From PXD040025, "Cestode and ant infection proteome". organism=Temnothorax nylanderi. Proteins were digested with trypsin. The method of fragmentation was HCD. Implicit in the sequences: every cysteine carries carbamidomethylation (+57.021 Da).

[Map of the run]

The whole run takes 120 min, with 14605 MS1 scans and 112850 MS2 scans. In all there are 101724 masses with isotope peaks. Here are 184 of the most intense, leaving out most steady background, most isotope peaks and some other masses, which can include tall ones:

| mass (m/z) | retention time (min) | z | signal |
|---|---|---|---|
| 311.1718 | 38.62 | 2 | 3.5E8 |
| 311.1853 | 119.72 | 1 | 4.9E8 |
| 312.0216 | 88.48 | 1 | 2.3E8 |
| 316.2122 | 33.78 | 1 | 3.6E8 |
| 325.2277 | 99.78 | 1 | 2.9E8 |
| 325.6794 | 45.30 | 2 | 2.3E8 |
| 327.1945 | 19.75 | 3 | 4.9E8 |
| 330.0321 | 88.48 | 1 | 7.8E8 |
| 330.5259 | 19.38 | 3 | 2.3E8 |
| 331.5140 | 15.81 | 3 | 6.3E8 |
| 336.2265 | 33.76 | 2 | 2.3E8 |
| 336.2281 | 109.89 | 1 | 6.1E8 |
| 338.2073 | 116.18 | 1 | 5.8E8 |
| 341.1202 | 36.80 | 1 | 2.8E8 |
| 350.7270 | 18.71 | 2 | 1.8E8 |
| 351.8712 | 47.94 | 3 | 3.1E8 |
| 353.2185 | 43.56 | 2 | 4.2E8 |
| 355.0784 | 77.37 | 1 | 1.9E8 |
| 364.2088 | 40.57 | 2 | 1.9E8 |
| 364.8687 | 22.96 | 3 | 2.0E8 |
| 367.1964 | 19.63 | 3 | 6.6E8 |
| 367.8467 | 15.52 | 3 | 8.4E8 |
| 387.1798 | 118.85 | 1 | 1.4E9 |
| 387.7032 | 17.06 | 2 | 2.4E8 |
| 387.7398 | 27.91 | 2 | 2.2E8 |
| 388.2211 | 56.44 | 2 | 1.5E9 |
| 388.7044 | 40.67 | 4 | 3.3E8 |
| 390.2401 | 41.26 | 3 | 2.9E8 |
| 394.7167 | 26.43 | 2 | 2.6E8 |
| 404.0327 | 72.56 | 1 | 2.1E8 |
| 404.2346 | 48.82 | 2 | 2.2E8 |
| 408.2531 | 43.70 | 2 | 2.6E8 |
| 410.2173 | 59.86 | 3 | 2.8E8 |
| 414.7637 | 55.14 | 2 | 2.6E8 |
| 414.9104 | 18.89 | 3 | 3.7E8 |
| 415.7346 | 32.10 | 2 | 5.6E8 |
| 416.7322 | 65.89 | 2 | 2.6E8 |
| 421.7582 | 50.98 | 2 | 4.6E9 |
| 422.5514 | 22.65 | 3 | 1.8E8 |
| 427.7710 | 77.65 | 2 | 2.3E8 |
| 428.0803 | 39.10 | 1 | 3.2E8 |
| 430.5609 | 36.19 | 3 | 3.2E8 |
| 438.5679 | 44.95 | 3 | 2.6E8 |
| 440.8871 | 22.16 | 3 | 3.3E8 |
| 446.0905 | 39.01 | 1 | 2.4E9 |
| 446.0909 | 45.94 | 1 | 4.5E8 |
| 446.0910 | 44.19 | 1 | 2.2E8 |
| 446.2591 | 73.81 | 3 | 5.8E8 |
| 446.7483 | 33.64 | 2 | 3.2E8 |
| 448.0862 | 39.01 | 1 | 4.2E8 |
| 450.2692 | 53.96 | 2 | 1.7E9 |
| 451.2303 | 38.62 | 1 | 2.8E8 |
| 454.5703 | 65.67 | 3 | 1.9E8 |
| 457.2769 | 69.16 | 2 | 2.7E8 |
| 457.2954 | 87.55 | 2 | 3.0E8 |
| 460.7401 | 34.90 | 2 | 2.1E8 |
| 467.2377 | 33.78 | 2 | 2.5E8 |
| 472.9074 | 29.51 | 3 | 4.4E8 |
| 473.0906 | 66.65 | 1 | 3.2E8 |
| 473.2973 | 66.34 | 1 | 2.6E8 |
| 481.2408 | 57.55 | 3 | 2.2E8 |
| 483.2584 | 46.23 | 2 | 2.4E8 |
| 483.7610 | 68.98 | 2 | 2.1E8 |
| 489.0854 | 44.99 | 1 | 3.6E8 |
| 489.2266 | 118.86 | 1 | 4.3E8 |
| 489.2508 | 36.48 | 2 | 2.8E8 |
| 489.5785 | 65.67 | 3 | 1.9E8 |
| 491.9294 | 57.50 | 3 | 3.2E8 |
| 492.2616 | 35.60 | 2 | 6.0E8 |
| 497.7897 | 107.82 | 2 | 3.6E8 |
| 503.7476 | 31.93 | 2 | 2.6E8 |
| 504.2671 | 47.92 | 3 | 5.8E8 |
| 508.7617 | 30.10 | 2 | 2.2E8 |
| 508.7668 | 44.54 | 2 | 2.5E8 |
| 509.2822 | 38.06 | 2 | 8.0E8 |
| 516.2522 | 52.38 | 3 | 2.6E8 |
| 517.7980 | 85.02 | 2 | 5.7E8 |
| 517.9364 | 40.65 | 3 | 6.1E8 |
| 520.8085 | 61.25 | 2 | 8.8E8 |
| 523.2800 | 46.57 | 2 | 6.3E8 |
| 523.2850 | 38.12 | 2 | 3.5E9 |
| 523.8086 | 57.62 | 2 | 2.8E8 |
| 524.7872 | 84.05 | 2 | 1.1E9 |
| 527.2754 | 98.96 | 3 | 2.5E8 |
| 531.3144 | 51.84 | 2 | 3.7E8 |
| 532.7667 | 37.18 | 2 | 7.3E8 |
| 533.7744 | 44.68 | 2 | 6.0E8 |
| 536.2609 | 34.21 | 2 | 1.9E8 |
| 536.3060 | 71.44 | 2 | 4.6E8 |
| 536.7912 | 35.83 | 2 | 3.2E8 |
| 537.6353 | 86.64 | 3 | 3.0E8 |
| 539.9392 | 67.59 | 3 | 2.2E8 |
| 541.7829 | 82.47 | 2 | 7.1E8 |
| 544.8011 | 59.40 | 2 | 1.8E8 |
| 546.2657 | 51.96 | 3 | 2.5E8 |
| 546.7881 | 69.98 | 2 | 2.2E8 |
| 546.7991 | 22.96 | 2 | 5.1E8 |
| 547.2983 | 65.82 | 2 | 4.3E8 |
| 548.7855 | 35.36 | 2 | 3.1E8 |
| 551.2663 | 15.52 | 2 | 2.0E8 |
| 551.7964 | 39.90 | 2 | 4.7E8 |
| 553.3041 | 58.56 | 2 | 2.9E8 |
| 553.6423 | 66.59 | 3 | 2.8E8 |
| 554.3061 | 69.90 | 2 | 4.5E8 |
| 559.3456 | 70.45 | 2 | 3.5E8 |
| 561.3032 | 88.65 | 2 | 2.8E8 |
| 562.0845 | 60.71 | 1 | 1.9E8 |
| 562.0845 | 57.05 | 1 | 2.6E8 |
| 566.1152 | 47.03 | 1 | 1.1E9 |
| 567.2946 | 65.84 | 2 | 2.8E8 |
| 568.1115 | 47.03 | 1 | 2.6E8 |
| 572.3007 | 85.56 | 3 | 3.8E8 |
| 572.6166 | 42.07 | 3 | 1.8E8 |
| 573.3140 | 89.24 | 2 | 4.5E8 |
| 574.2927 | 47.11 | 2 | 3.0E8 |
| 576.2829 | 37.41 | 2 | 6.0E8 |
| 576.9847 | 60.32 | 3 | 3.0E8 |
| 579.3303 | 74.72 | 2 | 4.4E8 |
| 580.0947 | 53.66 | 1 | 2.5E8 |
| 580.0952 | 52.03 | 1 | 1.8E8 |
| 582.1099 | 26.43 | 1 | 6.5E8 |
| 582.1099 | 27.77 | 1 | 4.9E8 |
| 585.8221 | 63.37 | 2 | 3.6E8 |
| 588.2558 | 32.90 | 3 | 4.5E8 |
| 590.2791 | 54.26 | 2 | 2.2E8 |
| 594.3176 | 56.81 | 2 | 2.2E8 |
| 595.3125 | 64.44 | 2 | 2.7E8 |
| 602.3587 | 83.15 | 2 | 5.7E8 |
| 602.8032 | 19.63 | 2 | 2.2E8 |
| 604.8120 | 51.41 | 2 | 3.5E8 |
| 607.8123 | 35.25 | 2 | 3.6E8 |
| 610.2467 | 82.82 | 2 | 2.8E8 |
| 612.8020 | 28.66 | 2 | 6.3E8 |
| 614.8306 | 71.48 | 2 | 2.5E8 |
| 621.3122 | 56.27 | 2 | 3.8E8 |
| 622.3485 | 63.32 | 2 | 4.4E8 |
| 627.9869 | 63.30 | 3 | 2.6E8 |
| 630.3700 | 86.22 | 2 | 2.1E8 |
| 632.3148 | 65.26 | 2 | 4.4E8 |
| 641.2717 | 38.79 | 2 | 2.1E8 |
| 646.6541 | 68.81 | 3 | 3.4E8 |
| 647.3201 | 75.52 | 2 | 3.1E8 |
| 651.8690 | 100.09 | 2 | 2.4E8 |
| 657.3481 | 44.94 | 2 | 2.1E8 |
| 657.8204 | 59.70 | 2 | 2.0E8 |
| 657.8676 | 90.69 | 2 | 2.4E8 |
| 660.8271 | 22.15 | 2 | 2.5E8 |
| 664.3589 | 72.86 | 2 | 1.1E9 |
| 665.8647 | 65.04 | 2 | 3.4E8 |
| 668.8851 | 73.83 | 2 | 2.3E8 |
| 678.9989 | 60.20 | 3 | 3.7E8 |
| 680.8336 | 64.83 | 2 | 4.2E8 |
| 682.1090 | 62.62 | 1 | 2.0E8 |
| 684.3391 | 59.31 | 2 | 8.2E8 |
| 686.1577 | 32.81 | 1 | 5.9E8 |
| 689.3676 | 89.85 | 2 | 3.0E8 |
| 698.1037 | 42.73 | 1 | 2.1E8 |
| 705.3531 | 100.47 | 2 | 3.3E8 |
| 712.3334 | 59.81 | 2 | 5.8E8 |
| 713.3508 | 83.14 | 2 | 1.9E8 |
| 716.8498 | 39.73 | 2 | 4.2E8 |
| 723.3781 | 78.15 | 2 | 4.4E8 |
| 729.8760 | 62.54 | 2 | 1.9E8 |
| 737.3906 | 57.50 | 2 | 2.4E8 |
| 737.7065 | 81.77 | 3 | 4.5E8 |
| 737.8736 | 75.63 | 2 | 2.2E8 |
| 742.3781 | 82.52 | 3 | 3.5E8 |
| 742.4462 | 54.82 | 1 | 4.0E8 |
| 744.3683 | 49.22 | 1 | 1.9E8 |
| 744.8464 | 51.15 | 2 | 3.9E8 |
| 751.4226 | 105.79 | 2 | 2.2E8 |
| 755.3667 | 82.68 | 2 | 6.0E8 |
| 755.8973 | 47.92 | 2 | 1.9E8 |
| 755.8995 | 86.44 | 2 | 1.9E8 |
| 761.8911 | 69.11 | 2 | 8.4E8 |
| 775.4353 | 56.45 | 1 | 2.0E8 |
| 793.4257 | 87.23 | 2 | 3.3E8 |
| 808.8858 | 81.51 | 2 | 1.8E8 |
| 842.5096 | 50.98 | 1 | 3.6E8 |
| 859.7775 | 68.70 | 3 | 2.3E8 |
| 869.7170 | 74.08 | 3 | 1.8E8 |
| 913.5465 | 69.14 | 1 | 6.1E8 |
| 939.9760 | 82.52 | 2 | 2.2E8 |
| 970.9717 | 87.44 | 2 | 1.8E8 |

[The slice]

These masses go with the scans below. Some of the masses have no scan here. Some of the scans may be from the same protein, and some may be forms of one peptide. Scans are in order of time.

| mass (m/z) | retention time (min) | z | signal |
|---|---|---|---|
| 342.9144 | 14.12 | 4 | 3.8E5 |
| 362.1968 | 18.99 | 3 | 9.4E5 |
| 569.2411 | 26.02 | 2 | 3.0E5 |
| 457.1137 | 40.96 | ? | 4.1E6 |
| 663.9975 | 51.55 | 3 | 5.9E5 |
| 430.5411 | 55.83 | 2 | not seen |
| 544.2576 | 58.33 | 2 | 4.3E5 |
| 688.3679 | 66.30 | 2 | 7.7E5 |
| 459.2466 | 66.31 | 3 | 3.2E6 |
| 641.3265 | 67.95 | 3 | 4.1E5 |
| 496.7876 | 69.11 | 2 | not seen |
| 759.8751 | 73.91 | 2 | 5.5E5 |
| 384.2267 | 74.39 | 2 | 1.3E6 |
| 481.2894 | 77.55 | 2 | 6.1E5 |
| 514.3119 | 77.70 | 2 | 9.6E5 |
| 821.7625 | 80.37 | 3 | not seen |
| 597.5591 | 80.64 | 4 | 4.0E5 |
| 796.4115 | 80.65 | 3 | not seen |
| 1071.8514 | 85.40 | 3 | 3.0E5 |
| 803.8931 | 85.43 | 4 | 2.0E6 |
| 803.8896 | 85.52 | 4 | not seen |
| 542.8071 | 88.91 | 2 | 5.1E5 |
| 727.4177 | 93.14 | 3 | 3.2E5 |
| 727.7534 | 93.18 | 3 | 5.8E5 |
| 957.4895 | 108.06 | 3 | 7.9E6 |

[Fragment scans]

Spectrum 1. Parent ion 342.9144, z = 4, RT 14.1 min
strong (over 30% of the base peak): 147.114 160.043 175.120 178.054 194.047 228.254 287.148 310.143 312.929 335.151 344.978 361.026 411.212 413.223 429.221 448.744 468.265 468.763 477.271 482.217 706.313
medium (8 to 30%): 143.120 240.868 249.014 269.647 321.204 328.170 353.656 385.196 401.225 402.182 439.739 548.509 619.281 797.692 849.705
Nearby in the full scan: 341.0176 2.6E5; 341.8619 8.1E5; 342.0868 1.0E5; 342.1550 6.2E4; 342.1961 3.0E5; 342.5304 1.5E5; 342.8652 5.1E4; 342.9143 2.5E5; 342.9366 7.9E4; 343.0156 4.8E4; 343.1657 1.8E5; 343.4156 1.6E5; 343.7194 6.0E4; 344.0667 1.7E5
Assignment: RNGTHPSHFCR
Probability: 0.99
Alternative assignments: n/a
From: 40S ribosomal protein S19a-like (LOC112468723, A0A6J1RFR6, Temnothorax curvispinosus)
Matched peaks:
175.12: y(1)
310.14: y(4)^2
328.17: b(3)
335.15: y(2)
353.66: y(5)^2
401.23: a(4)
402.18: y(6)^2
411.21: b(4)-H2O
429.22: b(4)
482.22: y(3)
619.28: y(4)
706.31: y(5)

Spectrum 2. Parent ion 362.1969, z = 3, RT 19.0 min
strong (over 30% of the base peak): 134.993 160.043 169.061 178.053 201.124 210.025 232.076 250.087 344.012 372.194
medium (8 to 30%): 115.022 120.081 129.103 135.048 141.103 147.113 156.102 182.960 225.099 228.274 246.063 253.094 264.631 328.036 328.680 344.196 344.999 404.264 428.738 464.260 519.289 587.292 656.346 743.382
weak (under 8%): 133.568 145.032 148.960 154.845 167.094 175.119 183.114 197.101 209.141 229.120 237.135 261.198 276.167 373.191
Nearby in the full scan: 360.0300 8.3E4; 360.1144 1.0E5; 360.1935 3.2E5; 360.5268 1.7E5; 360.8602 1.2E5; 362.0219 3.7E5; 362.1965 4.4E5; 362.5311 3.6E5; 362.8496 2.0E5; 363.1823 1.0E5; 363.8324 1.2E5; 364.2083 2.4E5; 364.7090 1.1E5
Assignment: DIISHDTRK
Probability: 0.99
Alternative assignments: n/a
From: NADH-cytochrome b5 reductase (LOC112465086, A0A6J1R282, Temnothorax curvispinosus)
Matched peaks:
129.10: y(1)-H2O
147.11: y(1)
201.12: a(2)
229.12: b(2)
328.68: y(5)^2
372.19: y(6)^2
404.26: y(3)
428.74: y(7)^2
519.29: y(4)
656.35: y(5)
743.38: y(6)

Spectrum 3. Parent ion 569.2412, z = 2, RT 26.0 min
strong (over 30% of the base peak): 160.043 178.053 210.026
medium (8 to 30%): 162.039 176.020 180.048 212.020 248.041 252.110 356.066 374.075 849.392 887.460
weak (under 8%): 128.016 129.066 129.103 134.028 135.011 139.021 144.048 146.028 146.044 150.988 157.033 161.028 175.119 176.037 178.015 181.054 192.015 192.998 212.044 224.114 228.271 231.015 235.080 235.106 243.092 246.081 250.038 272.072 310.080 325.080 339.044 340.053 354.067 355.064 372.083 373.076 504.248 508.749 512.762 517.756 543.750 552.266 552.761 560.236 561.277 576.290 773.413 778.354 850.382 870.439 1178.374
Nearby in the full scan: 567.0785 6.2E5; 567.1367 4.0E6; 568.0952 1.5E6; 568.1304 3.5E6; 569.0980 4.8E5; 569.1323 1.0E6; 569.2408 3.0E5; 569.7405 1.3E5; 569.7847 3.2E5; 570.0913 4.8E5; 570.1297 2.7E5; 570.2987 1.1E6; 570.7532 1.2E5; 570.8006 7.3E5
Assignment: QCASDQSWR
Probability: 0.90
Alternative assignments: n/a
From: Protein phosphatase PP2A regulatory subunit A (LOC112457314, A0A6J1Q550, Temnothorax curvispinosus)
Matched peaks:
175.12: y(1)
272.07: b(2)-NH3
560.24: p-H2O^2
576.29: y(4)
778.35: y(6)
849.39: y(7)

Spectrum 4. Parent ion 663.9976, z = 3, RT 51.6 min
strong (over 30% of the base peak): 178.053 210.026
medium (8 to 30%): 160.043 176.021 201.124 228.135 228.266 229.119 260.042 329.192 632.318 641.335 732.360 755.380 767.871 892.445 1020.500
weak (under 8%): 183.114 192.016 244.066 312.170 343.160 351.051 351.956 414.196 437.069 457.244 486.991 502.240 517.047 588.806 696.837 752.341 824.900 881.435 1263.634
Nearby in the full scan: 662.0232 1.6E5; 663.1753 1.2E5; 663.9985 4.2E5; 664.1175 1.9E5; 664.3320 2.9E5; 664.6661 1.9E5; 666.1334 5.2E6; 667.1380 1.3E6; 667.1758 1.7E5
Assignment: LDLNAAESGVQHNPSQPGR
Probability: 0.99
Alternative assignments: n/a
From: Ras-related protein Rab-14 (LOC112462875, A0A6J1QQG2, Temnothorax curvispinosus)
Matched peaks:
201.12: a(2)
228.14: LN internal
229.12: b(2)
312.17: y(3)-NH3
329.19: y(3)
343.16: DLN internal
457.24: y(4)
502.24: y(9)-NH3^2
588.81: y(11)^2
632.32: y(12)^2
641.34: y(6)
696.84: y(13)^2
732.36: y(14)^2
755.38: y(7)
767.87: y(15)^2
824.90: y(16)^2
881.44: y(17)^2
892.45: y(8)
1020.50: y(9)
1263.63: y(12)

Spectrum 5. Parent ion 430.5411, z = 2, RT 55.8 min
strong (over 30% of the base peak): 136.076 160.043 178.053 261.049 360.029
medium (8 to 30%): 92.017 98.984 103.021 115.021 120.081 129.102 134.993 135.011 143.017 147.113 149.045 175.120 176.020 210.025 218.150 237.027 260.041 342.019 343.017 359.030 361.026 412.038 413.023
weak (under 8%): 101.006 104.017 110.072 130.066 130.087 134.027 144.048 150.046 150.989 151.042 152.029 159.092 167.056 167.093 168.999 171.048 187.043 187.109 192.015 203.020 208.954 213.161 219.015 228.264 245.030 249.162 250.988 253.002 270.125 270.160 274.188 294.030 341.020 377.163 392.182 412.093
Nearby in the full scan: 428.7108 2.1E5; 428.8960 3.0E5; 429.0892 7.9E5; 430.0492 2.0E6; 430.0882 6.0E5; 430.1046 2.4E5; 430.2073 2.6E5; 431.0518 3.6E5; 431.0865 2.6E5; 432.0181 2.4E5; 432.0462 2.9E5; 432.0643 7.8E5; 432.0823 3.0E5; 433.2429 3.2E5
Assignment: no reliable match

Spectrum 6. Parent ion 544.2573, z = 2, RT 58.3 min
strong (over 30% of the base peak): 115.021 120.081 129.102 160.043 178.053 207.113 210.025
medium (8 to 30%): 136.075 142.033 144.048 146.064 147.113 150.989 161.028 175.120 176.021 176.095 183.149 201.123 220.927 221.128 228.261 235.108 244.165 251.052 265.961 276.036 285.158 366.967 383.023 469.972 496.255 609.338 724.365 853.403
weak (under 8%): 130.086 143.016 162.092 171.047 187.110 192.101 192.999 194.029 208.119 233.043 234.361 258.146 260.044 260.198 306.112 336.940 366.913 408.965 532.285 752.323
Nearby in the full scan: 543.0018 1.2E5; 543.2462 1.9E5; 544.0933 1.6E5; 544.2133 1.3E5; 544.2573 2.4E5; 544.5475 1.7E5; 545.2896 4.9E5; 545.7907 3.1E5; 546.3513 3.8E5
Assignment: SFEDIGTYR
Probability: 0.85
Alternative assignments: none of these, probability 0.15
From: Ras-like protein 1 (LOC112461550, A0A6J1QJK4, Temnothorax curvispinosus)
Matched peaks:
120.08: imm(F)
136.08: imm(Y)
175.12: y(1)
207.11: a(2)
208.12: a(2)+i
235.11: b(2)
496.26: y(4)
609.34: y(5)
724.37: y(6)
853.40: y(7)

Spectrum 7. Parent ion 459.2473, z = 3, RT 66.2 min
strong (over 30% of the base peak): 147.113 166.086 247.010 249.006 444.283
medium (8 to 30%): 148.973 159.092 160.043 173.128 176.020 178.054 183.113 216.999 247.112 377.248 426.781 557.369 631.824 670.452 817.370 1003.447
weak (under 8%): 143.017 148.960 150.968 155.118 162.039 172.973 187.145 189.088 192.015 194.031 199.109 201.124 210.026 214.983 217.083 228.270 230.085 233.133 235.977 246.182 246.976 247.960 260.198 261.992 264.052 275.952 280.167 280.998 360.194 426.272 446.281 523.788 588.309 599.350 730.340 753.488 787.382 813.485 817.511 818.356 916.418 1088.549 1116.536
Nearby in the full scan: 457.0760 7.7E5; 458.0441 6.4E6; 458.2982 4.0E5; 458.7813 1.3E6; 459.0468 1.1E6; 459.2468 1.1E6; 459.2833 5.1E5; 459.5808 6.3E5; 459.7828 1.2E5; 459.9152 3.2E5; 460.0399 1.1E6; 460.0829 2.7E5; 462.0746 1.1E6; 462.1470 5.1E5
Assignment: LSESDRLEWLK
Probability: 0.50
Alternative assignments: LSESDRIEWLK, probability 0.50
These differ only by I and L, which have the same mass.
From: Bifunctional purine biosynthesis protein ATIC (DBV15_03334, A0A4S2JP70, Temnothorax longispinosus)
Matched peaks, assuming the first:
147.11: y(1)
159.09: imm(W)
173.13: a(2)
183.11: b(2)-H2O
201.12: b(2)
260.20: y(2)
446.28: y(3)
523.79: y(8)^2
588.31: y(9)^2
631.82: y(10)^2
1088.55: a(9)
1116.54: b(9)

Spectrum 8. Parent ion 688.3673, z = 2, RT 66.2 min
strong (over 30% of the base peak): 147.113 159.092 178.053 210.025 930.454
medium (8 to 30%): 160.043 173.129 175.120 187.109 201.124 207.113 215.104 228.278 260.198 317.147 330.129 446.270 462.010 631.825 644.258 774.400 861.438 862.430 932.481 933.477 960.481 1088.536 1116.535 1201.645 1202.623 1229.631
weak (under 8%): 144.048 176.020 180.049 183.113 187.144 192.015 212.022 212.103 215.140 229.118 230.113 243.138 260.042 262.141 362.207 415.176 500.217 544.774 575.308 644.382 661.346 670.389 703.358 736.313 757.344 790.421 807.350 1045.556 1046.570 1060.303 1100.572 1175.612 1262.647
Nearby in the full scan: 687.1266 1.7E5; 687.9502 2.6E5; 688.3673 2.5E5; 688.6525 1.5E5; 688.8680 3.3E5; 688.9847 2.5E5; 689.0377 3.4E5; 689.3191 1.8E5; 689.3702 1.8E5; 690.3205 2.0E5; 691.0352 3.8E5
Assignment: LSESDRLEWLK
Probability: 0.50
Alternative assignments: LSESDRIEWLK, probability 0.50
These differ only by I and L, which have the same mass.
From: Bifunctional purine biosynthesis protein ATIC (DBV15_03334, A0A4S2JP70, Temnothorax longispinosus)
Matched peaks, assuming the first:
147.11: y(1)
159.09: imm(W)
173.13: a(2)
183.11: b(2)-H2O
201.12: b(2)
260.20: y(2)
446.27: y(3)
631.83: y(10)^2
670.39: y(5)-H2O
930.45: b(8)
1046.57: y(8)
1088.54: a(9)
1116.54: b(9)
1175.61: y(9)
1229.63: b(10)
1262.65: y(10)

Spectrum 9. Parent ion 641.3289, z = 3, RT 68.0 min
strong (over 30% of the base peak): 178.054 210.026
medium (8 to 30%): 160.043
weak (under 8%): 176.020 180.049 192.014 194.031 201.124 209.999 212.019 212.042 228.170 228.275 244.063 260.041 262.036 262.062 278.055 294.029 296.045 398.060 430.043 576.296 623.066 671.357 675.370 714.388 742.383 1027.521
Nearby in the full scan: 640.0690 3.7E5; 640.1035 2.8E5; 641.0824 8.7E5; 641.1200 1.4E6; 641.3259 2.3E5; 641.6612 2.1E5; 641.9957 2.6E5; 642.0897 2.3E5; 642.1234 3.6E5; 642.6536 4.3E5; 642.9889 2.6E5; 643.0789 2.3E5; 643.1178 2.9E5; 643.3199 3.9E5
Assignment: RAEISNAIDNYVN[Deamidated]GSIGK
Probability: 0.45
Alternative assignments: none of these, probability 0.55
From: Bifunctional purine biosynthesis protein ATIC (DBV15_03334, A0A4S2JP70, Temnothorax longispinosus), if the peptide is right
Matched peaks:
576.30: y(6)
671.36: b(6)
675.37: y(7)
714.39: a(7)
742.38: b(7)

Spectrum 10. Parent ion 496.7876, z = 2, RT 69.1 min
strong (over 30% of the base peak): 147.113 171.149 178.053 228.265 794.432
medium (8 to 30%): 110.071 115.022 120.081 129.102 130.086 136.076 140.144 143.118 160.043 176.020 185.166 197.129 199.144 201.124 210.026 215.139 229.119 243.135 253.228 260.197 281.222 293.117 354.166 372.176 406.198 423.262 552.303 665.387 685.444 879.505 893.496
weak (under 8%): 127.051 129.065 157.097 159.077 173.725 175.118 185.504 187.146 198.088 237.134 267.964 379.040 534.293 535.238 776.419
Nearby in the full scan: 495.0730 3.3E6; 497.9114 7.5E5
Assignment: VVEIEYLK
Probability: 0.99
Alternative assignments: n/a
From: Protein phosphatase PP2A regulatory subunit A (LOC112457314, A0A6J1Q550, Temnothorax curvispinosus)
Matched peaks:
129.10: y(1)-H2O
130.09: y(1)-NH3
136.08: imm(Y)
147.11: y(1)
171.15: a(2)
199.14: b(2)
201.12: VE-CO internal
215.14: EI-CO internal
229.12: VE internal
243.14: EI internal
260.20: y(2)
354.17: EIE-H2O internal
372.18: EIE internal
406.20: IEY internal
423.26: y(3)
534.29: y(4)-H2O
535.24: EIEY internal
552.30: y(4)
665.39: y(5)
776.42: y(6)-H2O
794.43: y(6)
893.50: y(7)

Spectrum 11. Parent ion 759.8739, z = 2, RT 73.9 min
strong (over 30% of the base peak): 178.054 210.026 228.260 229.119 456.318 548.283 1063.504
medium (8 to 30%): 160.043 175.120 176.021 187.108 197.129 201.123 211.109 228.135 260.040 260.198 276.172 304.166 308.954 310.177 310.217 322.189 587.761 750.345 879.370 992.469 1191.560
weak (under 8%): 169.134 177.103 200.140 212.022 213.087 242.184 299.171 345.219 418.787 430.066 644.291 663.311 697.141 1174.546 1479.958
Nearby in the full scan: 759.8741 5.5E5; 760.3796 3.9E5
Assignment: EVVQALESDPEFR
Probability: 0.99
Alternative assignments: n/a
From: Nucleobindin-2-like isoform X1 (LOC112468676, A0A6J1RHA6, Temnothorax curvispinosus)
Matched peaks:
175.12: y(1)
201.12: a(2)
211.11: b(2)-H2O
229.12: b(2)
299.17: VQA internal
310.18: b(3)-H2O
322.19: y(2)
548.28: y(4)
587.76: y(10)-NH3^2
663.31: y(5)
750.35: y(6)
879.37: y(7)
992.47: y(8)
1063.50: y(9)
1174.55: y(10)-NH3
1191.56: y(10)

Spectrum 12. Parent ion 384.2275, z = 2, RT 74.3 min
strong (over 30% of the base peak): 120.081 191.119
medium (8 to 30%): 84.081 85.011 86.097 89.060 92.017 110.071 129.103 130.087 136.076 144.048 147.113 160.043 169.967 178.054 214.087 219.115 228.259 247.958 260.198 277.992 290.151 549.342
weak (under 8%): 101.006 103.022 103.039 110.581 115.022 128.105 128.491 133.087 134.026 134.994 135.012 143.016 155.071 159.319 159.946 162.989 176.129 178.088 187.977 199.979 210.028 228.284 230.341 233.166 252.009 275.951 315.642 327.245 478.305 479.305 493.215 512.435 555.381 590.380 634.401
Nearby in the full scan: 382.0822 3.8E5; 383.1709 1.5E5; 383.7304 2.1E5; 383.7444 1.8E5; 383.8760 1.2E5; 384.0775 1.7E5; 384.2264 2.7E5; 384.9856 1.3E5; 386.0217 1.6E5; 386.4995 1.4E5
Assignment: AFAAFLK
Probability: 0.90
Alternative assignments: n/a
From: 40S ribosomal protein S19a-like (LOC112468723, A0A6J1RFR6, Temnothorax curvispinosus)
Matched peaks:
84.08: imm(K-NH3)
86.10: imm(L/I)
120.08: imm(F)
129.10: y(1)-H2O
130.09: y(1)-NH3
147.11: y(1)
191.12: a(2)
219.12: b(2)
260.20: y(2)
290.15: b(3)
478.31: y(4)
549.34: y(5)

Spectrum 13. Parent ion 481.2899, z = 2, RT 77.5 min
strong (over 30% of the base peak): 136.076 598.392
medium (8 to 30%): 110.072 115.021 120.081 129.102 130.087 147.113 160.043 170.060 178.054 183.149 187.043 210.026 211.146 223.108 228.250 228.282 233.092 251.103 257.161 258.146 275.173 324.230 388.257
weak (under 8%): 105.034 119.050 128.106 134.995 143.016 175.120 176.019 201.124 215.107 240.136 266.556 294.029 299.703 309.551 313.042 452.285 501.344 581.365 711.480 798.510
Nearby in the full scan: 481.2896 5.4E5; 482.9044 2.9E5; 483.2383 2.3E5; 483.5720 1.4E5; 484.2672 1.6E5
Assignment: YSLPLIQK
Probability: 0.99
Alternative assignments: n/a
From: NADH-cytochrome b5 reductase (LOC112465086, A0A6J1R282, Temnothorax curvispinosus)
Matched peaks:
129.10: y(1)-H2O
130.09: y(1)-NH3
136.08: imm(Y)
147.11: y(1)
183.15: LP-CO internal
201.12: SL internal
211.15: LP internal
223.11: a(2)
233.09: b(2)-H2O
251.10: b(2)
257.16: y(2)-H2O
258.15: y(2)-NH3
275.17: y(2)
299.70: y(5)^2
324.23: LPL internal
388.26: y(3)
501.34: y(4)
581.37: y(5)-NH3
598.39: y(5)
711.48: y(6)
798.51: y(7)

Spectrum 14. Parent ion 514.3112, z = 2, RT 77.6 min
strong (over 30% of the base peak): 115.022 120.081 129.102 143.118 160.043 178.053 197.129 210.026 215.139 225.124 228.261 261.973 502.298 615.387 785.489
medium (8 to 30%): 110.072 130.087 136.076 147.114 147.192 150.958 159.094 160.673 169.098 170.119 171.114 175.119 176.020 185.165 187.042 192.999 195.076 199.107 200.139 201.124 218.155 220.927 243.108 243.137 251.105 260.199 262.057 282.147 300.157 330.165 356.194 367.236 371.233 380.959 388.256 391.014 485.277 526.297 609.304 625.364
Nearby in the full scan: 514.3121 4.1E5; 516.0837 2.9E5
Assignment: ELGLINQLK
Probability: 0.99
Alternative assignments: n/a
From: Acyl-CoA Delta(11) desaturase (LOC112454099, A0A6J1PPT3, Temnothorax curvispinosus)
Matched peaks:
129.10: y(1)-H2O
130.09: y(1)-NH3
147.11: y(1)
215.14: a(2)
225.12: b(2)-H2O
243.14: b(2)
260.20: y(2)
282.15: b(3)-H2O
300.16: b(3)
356.19: INQ internal
371.23: y(3)-NH3
388.26: y(3)
485.28: y(4)-NH3
502.30: y(4)
615.39: y(5)
785.49: y(7)

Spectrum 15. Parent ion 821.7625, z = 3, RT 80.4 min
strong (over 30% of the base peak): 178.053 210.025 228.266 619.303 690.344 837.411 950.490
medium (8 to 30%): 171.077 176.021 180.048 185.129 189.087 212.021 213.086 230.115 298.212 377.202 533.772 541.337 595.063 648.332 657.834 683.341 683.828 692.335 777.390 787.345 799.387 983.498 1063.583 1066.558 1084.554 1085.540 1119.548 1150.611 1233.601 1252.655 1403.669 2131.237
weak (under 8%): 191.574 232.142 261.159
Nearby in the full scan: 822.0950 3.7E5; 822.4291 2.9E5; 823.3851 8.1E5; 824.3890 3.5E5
Assignment: AIIKDPTDETQTSLLFANQTEK
Probability: 0.99
Alternative assignments: n/a
From: NADH-cytochrome b5 reductase (LOC112465086, A0A6J1R282, Temnothorax curvispinosus)
Matched peaks:
171.08: TS-H2O internal
185.13: b(2)
189.09: TS internal
213.09: DP internal
230.12: TQ internal
261.16: LF internal
298.21: b(3)
377.20: y(3)
533.77: b(10)-H2O^2
541.34: b(5)
619.30: y(5)
648.33: b(12)-H2O^2
690.34: y(6)
692.34: b(13)-NH3^2
837.41: y(7)
950.49: y(8)
983.50: b(9)
1063.58: y(9)
1066.56: b(10)-H2O
1084.55: b(10)
1085.54: b(20)-H2O^2
1150.61: y(10)

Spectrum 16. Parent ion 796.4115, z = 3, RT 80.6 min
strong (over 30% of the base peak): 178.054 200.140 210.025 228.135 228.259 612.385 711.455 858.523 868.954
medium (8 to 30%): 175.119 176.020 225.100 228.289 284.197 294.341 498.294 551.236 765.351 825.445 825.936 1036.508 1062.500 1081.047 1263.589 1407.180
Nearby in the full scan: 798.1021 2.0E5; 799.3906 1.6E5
Assignment: NIASQHSPADLEEHFVPLVQR
Probability: 0.90
Alternative assignments: n/a
From: Protein phosphatase PP2A regulatory subunit A (LOC112457314, A0A6J1Q550, Temnothorax curvispinosus)
Matched peaks:
175.12: y(1)
200.14: a(2)
225.10: HS internal
228.14: b(2)
498.29: y(8)^2
612.39: y(5)
711.46: y(6)
765.35: b(14)^2
825.45: y(14)^2
858.52: y(7)
868.95: y(15)^2
1036.51: y(18)-NH3^2
1263.59: b(12)

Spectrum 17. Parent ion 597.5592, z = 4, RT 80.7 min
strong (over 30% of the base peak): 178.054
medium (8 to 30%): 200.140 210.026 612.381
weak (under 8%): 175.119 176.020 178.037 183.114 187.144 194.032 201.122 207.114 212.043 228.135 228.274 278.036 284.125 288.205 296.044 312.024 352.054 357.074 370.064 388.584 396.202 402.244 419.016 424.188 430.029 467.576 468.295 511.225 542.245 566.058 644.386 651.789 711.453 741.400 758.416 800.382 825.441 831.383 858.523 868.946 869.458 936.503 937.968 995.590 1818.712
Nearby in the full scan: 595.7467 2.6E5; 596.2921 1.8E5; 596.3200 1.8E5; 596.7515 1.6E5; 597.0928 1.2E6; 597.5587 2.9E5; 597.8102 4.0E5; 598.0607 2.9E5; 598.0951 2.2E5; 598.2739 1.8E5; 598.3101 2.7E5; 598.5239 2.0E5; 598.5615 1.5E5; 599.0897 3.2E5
Same neutral mass as scan 16, in a different charge state and at about the same time. Recurring here: scan 16's b(2), y(1), y(5), y(6), y(7), y(14)^2 and y(15)^2.
Assignment: NIASQHSPADLEEHFVPLVQR
Probability: 0.99
Alternative assignments: n/a
From: Protein phosphatase PP2A regulatory subunit A (LOC112457314, A0A6J1Q550, Temnothorax curvispinosus)
Matched peaks:
175.12: y(1)
200.14: a(2)
228.14: b(2)
284.13: PAD internal
402.24: y(3)
612.38: y(5)
711.45: y(6)
741.40: y(12)^2
825.44: y(14)^2
858.52: y(7)
868.95: y(15)^2
995.59: y(8)

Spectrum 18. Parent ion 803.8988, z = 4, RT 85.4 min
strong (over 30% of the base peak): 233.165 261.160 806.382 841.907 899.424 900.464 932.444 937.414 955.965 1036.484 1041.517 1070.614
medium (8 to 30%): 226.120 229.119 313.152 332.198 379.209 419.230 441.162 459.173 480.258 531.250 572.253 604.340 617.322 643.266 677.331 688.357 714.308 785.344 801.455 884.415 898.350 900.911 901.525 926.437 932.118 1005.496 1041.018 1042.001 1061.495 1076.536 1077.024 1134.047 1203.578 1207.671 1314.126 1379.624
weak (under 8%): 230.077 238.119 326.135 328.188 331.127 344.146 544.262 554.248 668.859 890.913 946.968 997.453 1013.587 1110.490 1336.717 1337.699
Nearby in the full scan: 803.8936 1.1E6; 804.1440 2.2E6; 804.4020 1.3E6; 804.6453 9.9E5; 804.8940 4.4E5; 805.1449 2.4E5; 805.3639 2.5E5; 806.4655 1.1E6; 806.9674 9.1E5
Assignment: FIASPAGSTNDAAVIDACDEHGIVLAHTGFR
Probability: 0.90
Alternative assignments: n/a
From: Bifunctional purine biosynthesis protein ATIC (DBV15_03334, A0A4S2JP70, Temnothorax longispinosus)
Matched peaks:
226.12: PAG internal
229.12: ID internal
230.08: ND internal
233.17: a(2)
261.16: b(2)
313.15: SPAG internal
328.19: VID internal
331.13: TND internal
332.20: b(3)
379.21: y(3)
419.23: b(4)
480.26: y(4)
604.34: y(11)^2
617.32: y(5)
668.86: y(12)^2
688.36: y(6)
806.38: y(14)^2
841.91: y(15)^2
890.91: y(16)-NH3^2
899.42: y(16)^2
932.12: y(27)^3
946.97: y(17)-H2O^2
955.97: y(17)^2
1005.50: y(18)^2
1013.59: y(9)
1041.02: y(19)^2
1041.52: y(19)^2+i
1061.50: b(11)
1070.61: y(10)
1076.54: y(20)^2
1134.05: y(21)^2
1203.58: b(13)
1207.67: y(11)
1336.72: y(12)

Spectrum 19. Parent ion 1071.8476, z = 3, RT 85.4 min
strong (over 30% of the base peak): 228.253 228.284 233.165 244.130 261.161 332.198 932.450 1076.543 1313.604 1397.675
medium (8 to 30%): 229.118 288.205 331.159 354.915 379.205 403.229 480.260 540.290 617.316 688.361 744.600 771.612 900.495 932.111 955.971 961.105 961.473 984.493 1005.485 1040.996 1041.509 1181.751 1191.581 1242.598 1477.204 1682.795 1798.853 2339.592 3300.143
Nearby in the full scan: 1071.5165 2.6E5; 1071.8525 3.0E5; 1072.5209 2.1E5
Compared with scan 18, the neutral mass is about 0.95 Da heavier. Shared peaks include scan 18's y(3), y(4), y(5), y(6), y(17)^2, y(18)^2, y(19)^2 and y(20)^2.
Assignment: FIASPAGSTN[Deamidated]DAAVIDACDEHGIVLAHTGFR
Probability: 0.60
Alternative assignments: FIASPAGSTNDAAVIDACDEHGIVLAHTGFR as its M+1 isotope, probability 0.30
The extra dalton could be deamidation or an isotope peak.
From: Bifunctional purine biosynthesis protein ATIC (DBV15_03334, A0A4S2JP70, Temnothorax longispinosus)
Matched peaks, assuming the first:
229.12: ID internal
233.17: a(2)
261.16: b(2)
332.20: b(3)
379.21: y(3)
480.26: y(4)
617.32: y(5)
688.36: y(6)
900.50: y(8)
955.97: y(17)^2
1005.49: y(18)^2
1041.00: y(19)^2
1076.54: y(20)^2
1191.58: y(22)^2
1477.20: y(29)^2
1682.80: y(15)

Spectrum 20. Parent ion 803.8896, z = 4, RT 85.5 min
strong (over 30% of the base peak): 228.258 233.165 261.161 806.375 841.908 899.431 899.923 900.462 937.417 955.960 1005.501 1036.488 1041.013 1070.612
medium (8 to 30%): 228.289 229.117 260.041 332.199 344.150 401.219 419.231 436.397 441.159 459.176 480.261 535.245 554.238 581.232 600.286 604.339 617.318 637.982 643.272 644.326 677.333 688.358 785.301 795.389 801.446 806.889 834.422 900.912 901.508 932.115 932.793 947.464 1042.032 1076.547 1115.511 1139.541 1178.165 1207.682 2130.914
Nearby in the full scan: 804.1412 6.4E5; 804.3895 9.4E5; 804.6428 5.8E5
The same precursor as scan 18 and at about the same time. Recurring here: that scan's y(14)^2, y(15)^2, y(16)^2, y(17)^2, y(18)^2, y(19)^2, y(20)^2 and y(27)^3.
Assignment: FIASPAGSTNDAAVIDACDEHGIVLAHTGFR
Probability: 0.99
Alternative assignments: n/a
From: Bifunctional purine biosynthesis protein ATIC (DBV15_03334, A0A4S2JP70, Temnothorax longispinosus)
Matched peaks:
229.12: ID internal
233.17: a(2)
261.16: b(2)
332.20: b(3)
401.22: y(7)^2
419.23: b(4)
480.26: y(4)
600.29: y(5)-NH3
604.34: y(11)^2
617.32: y(5)
688.36: y(6)
801.45: y(7)
806.38: y(14)^2
841.91: y(15)^2
899.43: y(16)^2
932.12: y(27)^3
947.46: y(17)-NH3^2
955.96: y(17)^2
1005.50: y(18)^2
1041.01: y(19)^2
1070.61: y(10)
1076.55: y(20)^2
1115.51: b(12)-NH3
1207.68: y(11)

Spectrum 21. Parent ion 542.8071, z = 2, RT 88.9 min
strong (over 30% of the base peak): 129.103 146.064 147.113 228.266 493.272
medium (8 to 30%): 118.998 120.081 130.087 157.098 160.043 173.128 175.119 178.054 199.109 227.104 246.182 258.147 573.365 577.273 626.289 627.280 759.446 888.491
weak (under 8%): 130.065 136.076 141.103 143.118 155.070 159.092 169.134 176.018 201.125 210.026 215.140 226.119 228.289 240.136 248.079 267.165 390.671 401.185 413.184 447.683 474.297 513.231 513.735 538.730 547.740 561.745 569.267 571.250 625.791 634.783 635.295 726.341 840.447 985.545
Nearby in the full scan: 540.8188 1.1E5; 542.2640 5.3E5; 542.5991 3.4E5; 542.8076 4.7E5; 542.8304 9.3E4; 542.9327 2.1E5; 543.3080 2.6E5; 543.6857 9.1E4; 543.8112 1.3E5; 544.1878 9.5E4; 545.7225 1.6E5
Assignment: VPEWVDIVK
Probability: 0.99
Alternative assignments: n/a
From: 40S ribosomal protein S19a-like (LOC112468723, A0A6J1RFR6, Temnothorax curvispinosus)
Matched peaks:
129.10: y(1)-H2O
130.09: y(1)-NH3
147.11: y(1)
159.09: imm(W)
169.13: a(2)
246.18: y(2)
401.19: WVD internal
413.18: PEW internal
474.30: y(4)
493.27: y(8)^2
573.37: y(5)
627.28: PEWVD internal
726.34: b(6)
759.45: y(6)
888.49: y(7)
985.55: y(8)

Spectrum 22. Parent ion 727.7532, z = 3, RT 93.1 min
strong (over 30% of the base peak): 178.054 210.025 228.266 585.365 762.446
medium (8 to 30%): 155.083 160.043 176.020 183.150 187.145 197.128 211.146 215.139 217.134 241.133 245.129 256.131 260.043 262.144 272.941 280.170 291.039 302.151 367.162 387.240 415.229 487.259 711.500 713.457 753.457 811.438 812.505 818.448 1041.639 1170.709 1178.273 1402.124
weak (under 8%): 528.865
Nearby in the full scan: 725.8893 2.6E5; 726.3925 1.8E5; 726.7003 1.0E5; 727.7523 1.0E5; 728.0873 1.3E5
Assignment: IGPFLEPSAVQTQVKPILDK as its M+1 isotope
Probability: 0.90
Alternative assignments: n/a
From: Protein phosphatase PP2A regulatory subunit A (LOC112457314, A0A6J1Q550, Temnothorax curvispinosus)
Matched peaks:
256.13: PSA internal
262.14: y(2)
302.15: GPF internal
387.24: a(4)
415.23: b(4)
487.26: PFLE internal
585.37: y(5)
713.46: y(6)
753.46: y(14)-H2O^2
762.45: y(14)^2
818.45: y(15)-NH3^2
1041.64: y(9)

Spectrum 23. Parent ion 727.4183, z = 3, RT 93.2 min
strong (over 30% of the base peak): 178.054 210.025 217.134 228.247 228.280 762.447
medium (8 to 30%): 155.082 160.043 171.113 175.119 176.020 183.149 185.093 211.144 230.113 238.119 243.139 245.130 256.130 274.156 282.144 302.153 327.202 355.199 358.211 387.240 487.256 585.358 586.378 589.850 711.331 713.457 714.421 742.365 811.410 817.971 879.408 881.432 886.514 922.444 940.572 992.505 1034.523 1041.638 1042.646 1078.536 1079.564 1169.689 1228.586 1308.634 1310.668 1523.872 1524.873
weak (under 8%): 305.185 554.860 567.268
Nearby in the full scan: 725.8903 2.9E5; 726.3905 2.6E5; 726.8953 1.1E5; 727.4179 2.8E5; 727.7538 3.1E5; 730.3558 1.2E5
Assignment: IGPFLEPSAVQTQVKPILDK
Probability: 0.90
Alternative assignments: n/a
From: Protein phosphatase PP2A regulatory subunit A (LOC112457314, A0A6J1Q550, Temnothorax curvispinosus)
Matched peaks:
171.11: b(2)
585.36: y(5)
713.46: y(6)
762.45: y(14)^2
817.97: y(15)-H2O^2
940.57: y(8)
1041.64: y(9)
1042.65: y(9)+i
1169.69: y(10)
1523.87: y(14)
1524.87: y(14)+i

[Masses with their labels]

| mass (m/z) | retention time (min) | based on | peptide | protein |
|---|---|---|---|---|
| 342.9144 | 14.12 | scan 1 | RNGTHPSHFCR | 40S ribosomal protein S19a-like (A0A6J1RFR6) |
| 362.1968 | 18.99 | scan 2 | DIISHDTRK | NADH-cytochrome b5 reductase (A0A6J1R282) |
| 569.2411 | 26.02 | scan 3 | QCASDQSWR | Protein phosphatase PP2A regulatory subunit A (A0A6J1Q550) |
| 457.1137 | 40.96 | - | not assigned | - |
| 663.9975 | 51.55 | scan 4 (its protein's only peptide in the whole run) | LDLNAAESGVQHNPSQPGR | Ras-related protein Rab-14 (A0A6J1QQG2) (rests on one peptide) |
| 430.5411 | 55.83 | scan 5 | not assigned | - |
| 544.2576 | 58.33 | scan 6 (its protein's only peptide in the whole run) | SFEDIGTYR | Ras-like protein 1 (A0A6J1QJK4) (rests on one peptide) |
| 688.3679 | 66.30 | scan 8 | LSESDRLEWLK (I or L uncertain) | Bifunctional purine biosynthesis protein ATIC (A0A4S2JP70) |
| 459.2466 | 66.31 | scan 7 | LSESDRLEWLK (I or L uncertain) | Bifunctional purine biosynthesis protein ATIC (A0A4S2JP70) |
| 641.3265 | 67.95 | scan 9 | RAEISNAIDNYVN[Deamidated]GSIGK (only a guess) | Bifunctional purine biosynthesis protein ATIC (A0A4S2JP70), if the peptide is right |
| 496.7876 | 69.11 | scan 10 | VVEIEYLK | Protein phosphatase PP2A regulatory subunit A (A0A6J1Q550) |
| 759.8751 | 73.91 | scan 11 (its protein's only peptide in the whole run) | EVVQALESDPEFR | Nucleobindin-2-like isoform X1 (A0A6J1RHA6) (rests on one peptide) |
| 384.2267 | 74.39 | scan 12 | AFAAFLK | 40S ribosomal protein S19a-like (A0A6J1RFR6) |
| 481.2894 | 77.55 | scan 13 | YSLPLIQK | NADH-cytochrome b5 reductase (A0A6J1R282) |
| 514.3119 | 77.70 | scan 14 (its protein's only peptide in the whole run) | ELGLINQLK | Acyl-CoA Delta(11) desaturase (A0A6J1PPT3) (rests on one peptide) |
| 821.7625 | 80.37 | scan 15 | AIIKDPTDETQTSLLFANQTEK | NADH-cytochrome b5 reductase (A0A6J1R282) |
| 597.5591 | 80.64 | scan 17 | NIASQHSPADLEEHFVPLVQR | Protein phosphatase PP2A regulatory subunit A (A0A6J1Q550) |
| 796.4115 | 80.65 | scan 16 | NIASQHSPADLEEHFVPLVQR | Protein phosphatase PP2A regulatory subunit A (A0A6J1Q550) |
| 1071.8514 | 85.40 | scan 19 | FIASPAGSTN[Deamidated]DAAVIDACDEHGIVLAHTGFR (uncertain) | Bifunctional purine biosynthesis protein ATIC (A0A4S2JP70) |
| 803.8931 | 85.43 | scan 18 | FIASPAGSTNDAAVIDACDEHGIVLAHTGFR | Bifunctional purine biosynthesis protein ATIC (A0A4S2JP70) |
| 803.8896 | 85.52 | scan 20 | FIASPAGSTNDAAVIDACDEHGIVLAHTGFR | Bifunctional purine biosynthesis protein ATIC (A0A4S2JP70) |
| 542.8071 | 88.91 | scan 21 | VPEWVDIVK | 40S ribosomal protein S19a-like (A0A6J1RFR6) |
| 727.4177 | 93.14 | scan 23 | IGPFLEPSAVQTQVKPILDK | Protein phosphatase PP2A regulatory subunit A (A0A6J1Q550) |
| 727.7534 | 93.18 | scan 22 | IGPFLEPSAVQTQVKPILDK as its M+1 isotope | Protein phosphatase PP2A regulatory subunit A (A0A6J1Q550) |
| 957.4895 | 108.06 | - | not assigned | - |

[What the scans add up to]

- Scans 1, 12 and 21: 3 peptides of 40S ribosomal protein S19a-like (LOC112468723, A0A6J1RFR6, Temnothorax curvispinosus). These scans cover residues 17-23, 30-38 and 84-94 of its 154 residues.
- Scans 2, 13 and 15: 3 peptides of NADH-cytochrome b5 reductase (LOC112465086, A0A6J1R282, Temnothorax curvispinosus). These scans cover residues 53-69 and 203-224 of its 311 residues.
- Scans 3, 10, 16, 17, 22 and 23: 4 peptides of Protein phosphatase PP2A regulatory subunit A (LOC112457314, A0A6J1Q550, Temnothorax curvispinosus). These scans cover residues 116-136, 197-204, 252-260 and 549-568 of its 590 residues.
- Scans 7, 8, 18, 19 and 20: 2 peptides of Bifunctional purine biosynthesis protein ATIC (DBV15_03334, A0A4S2JP70, Temnothorax longispinosus). These scans cover residues 521-531 and 560-590 of its 594 residues. Scan 9 may belong here too.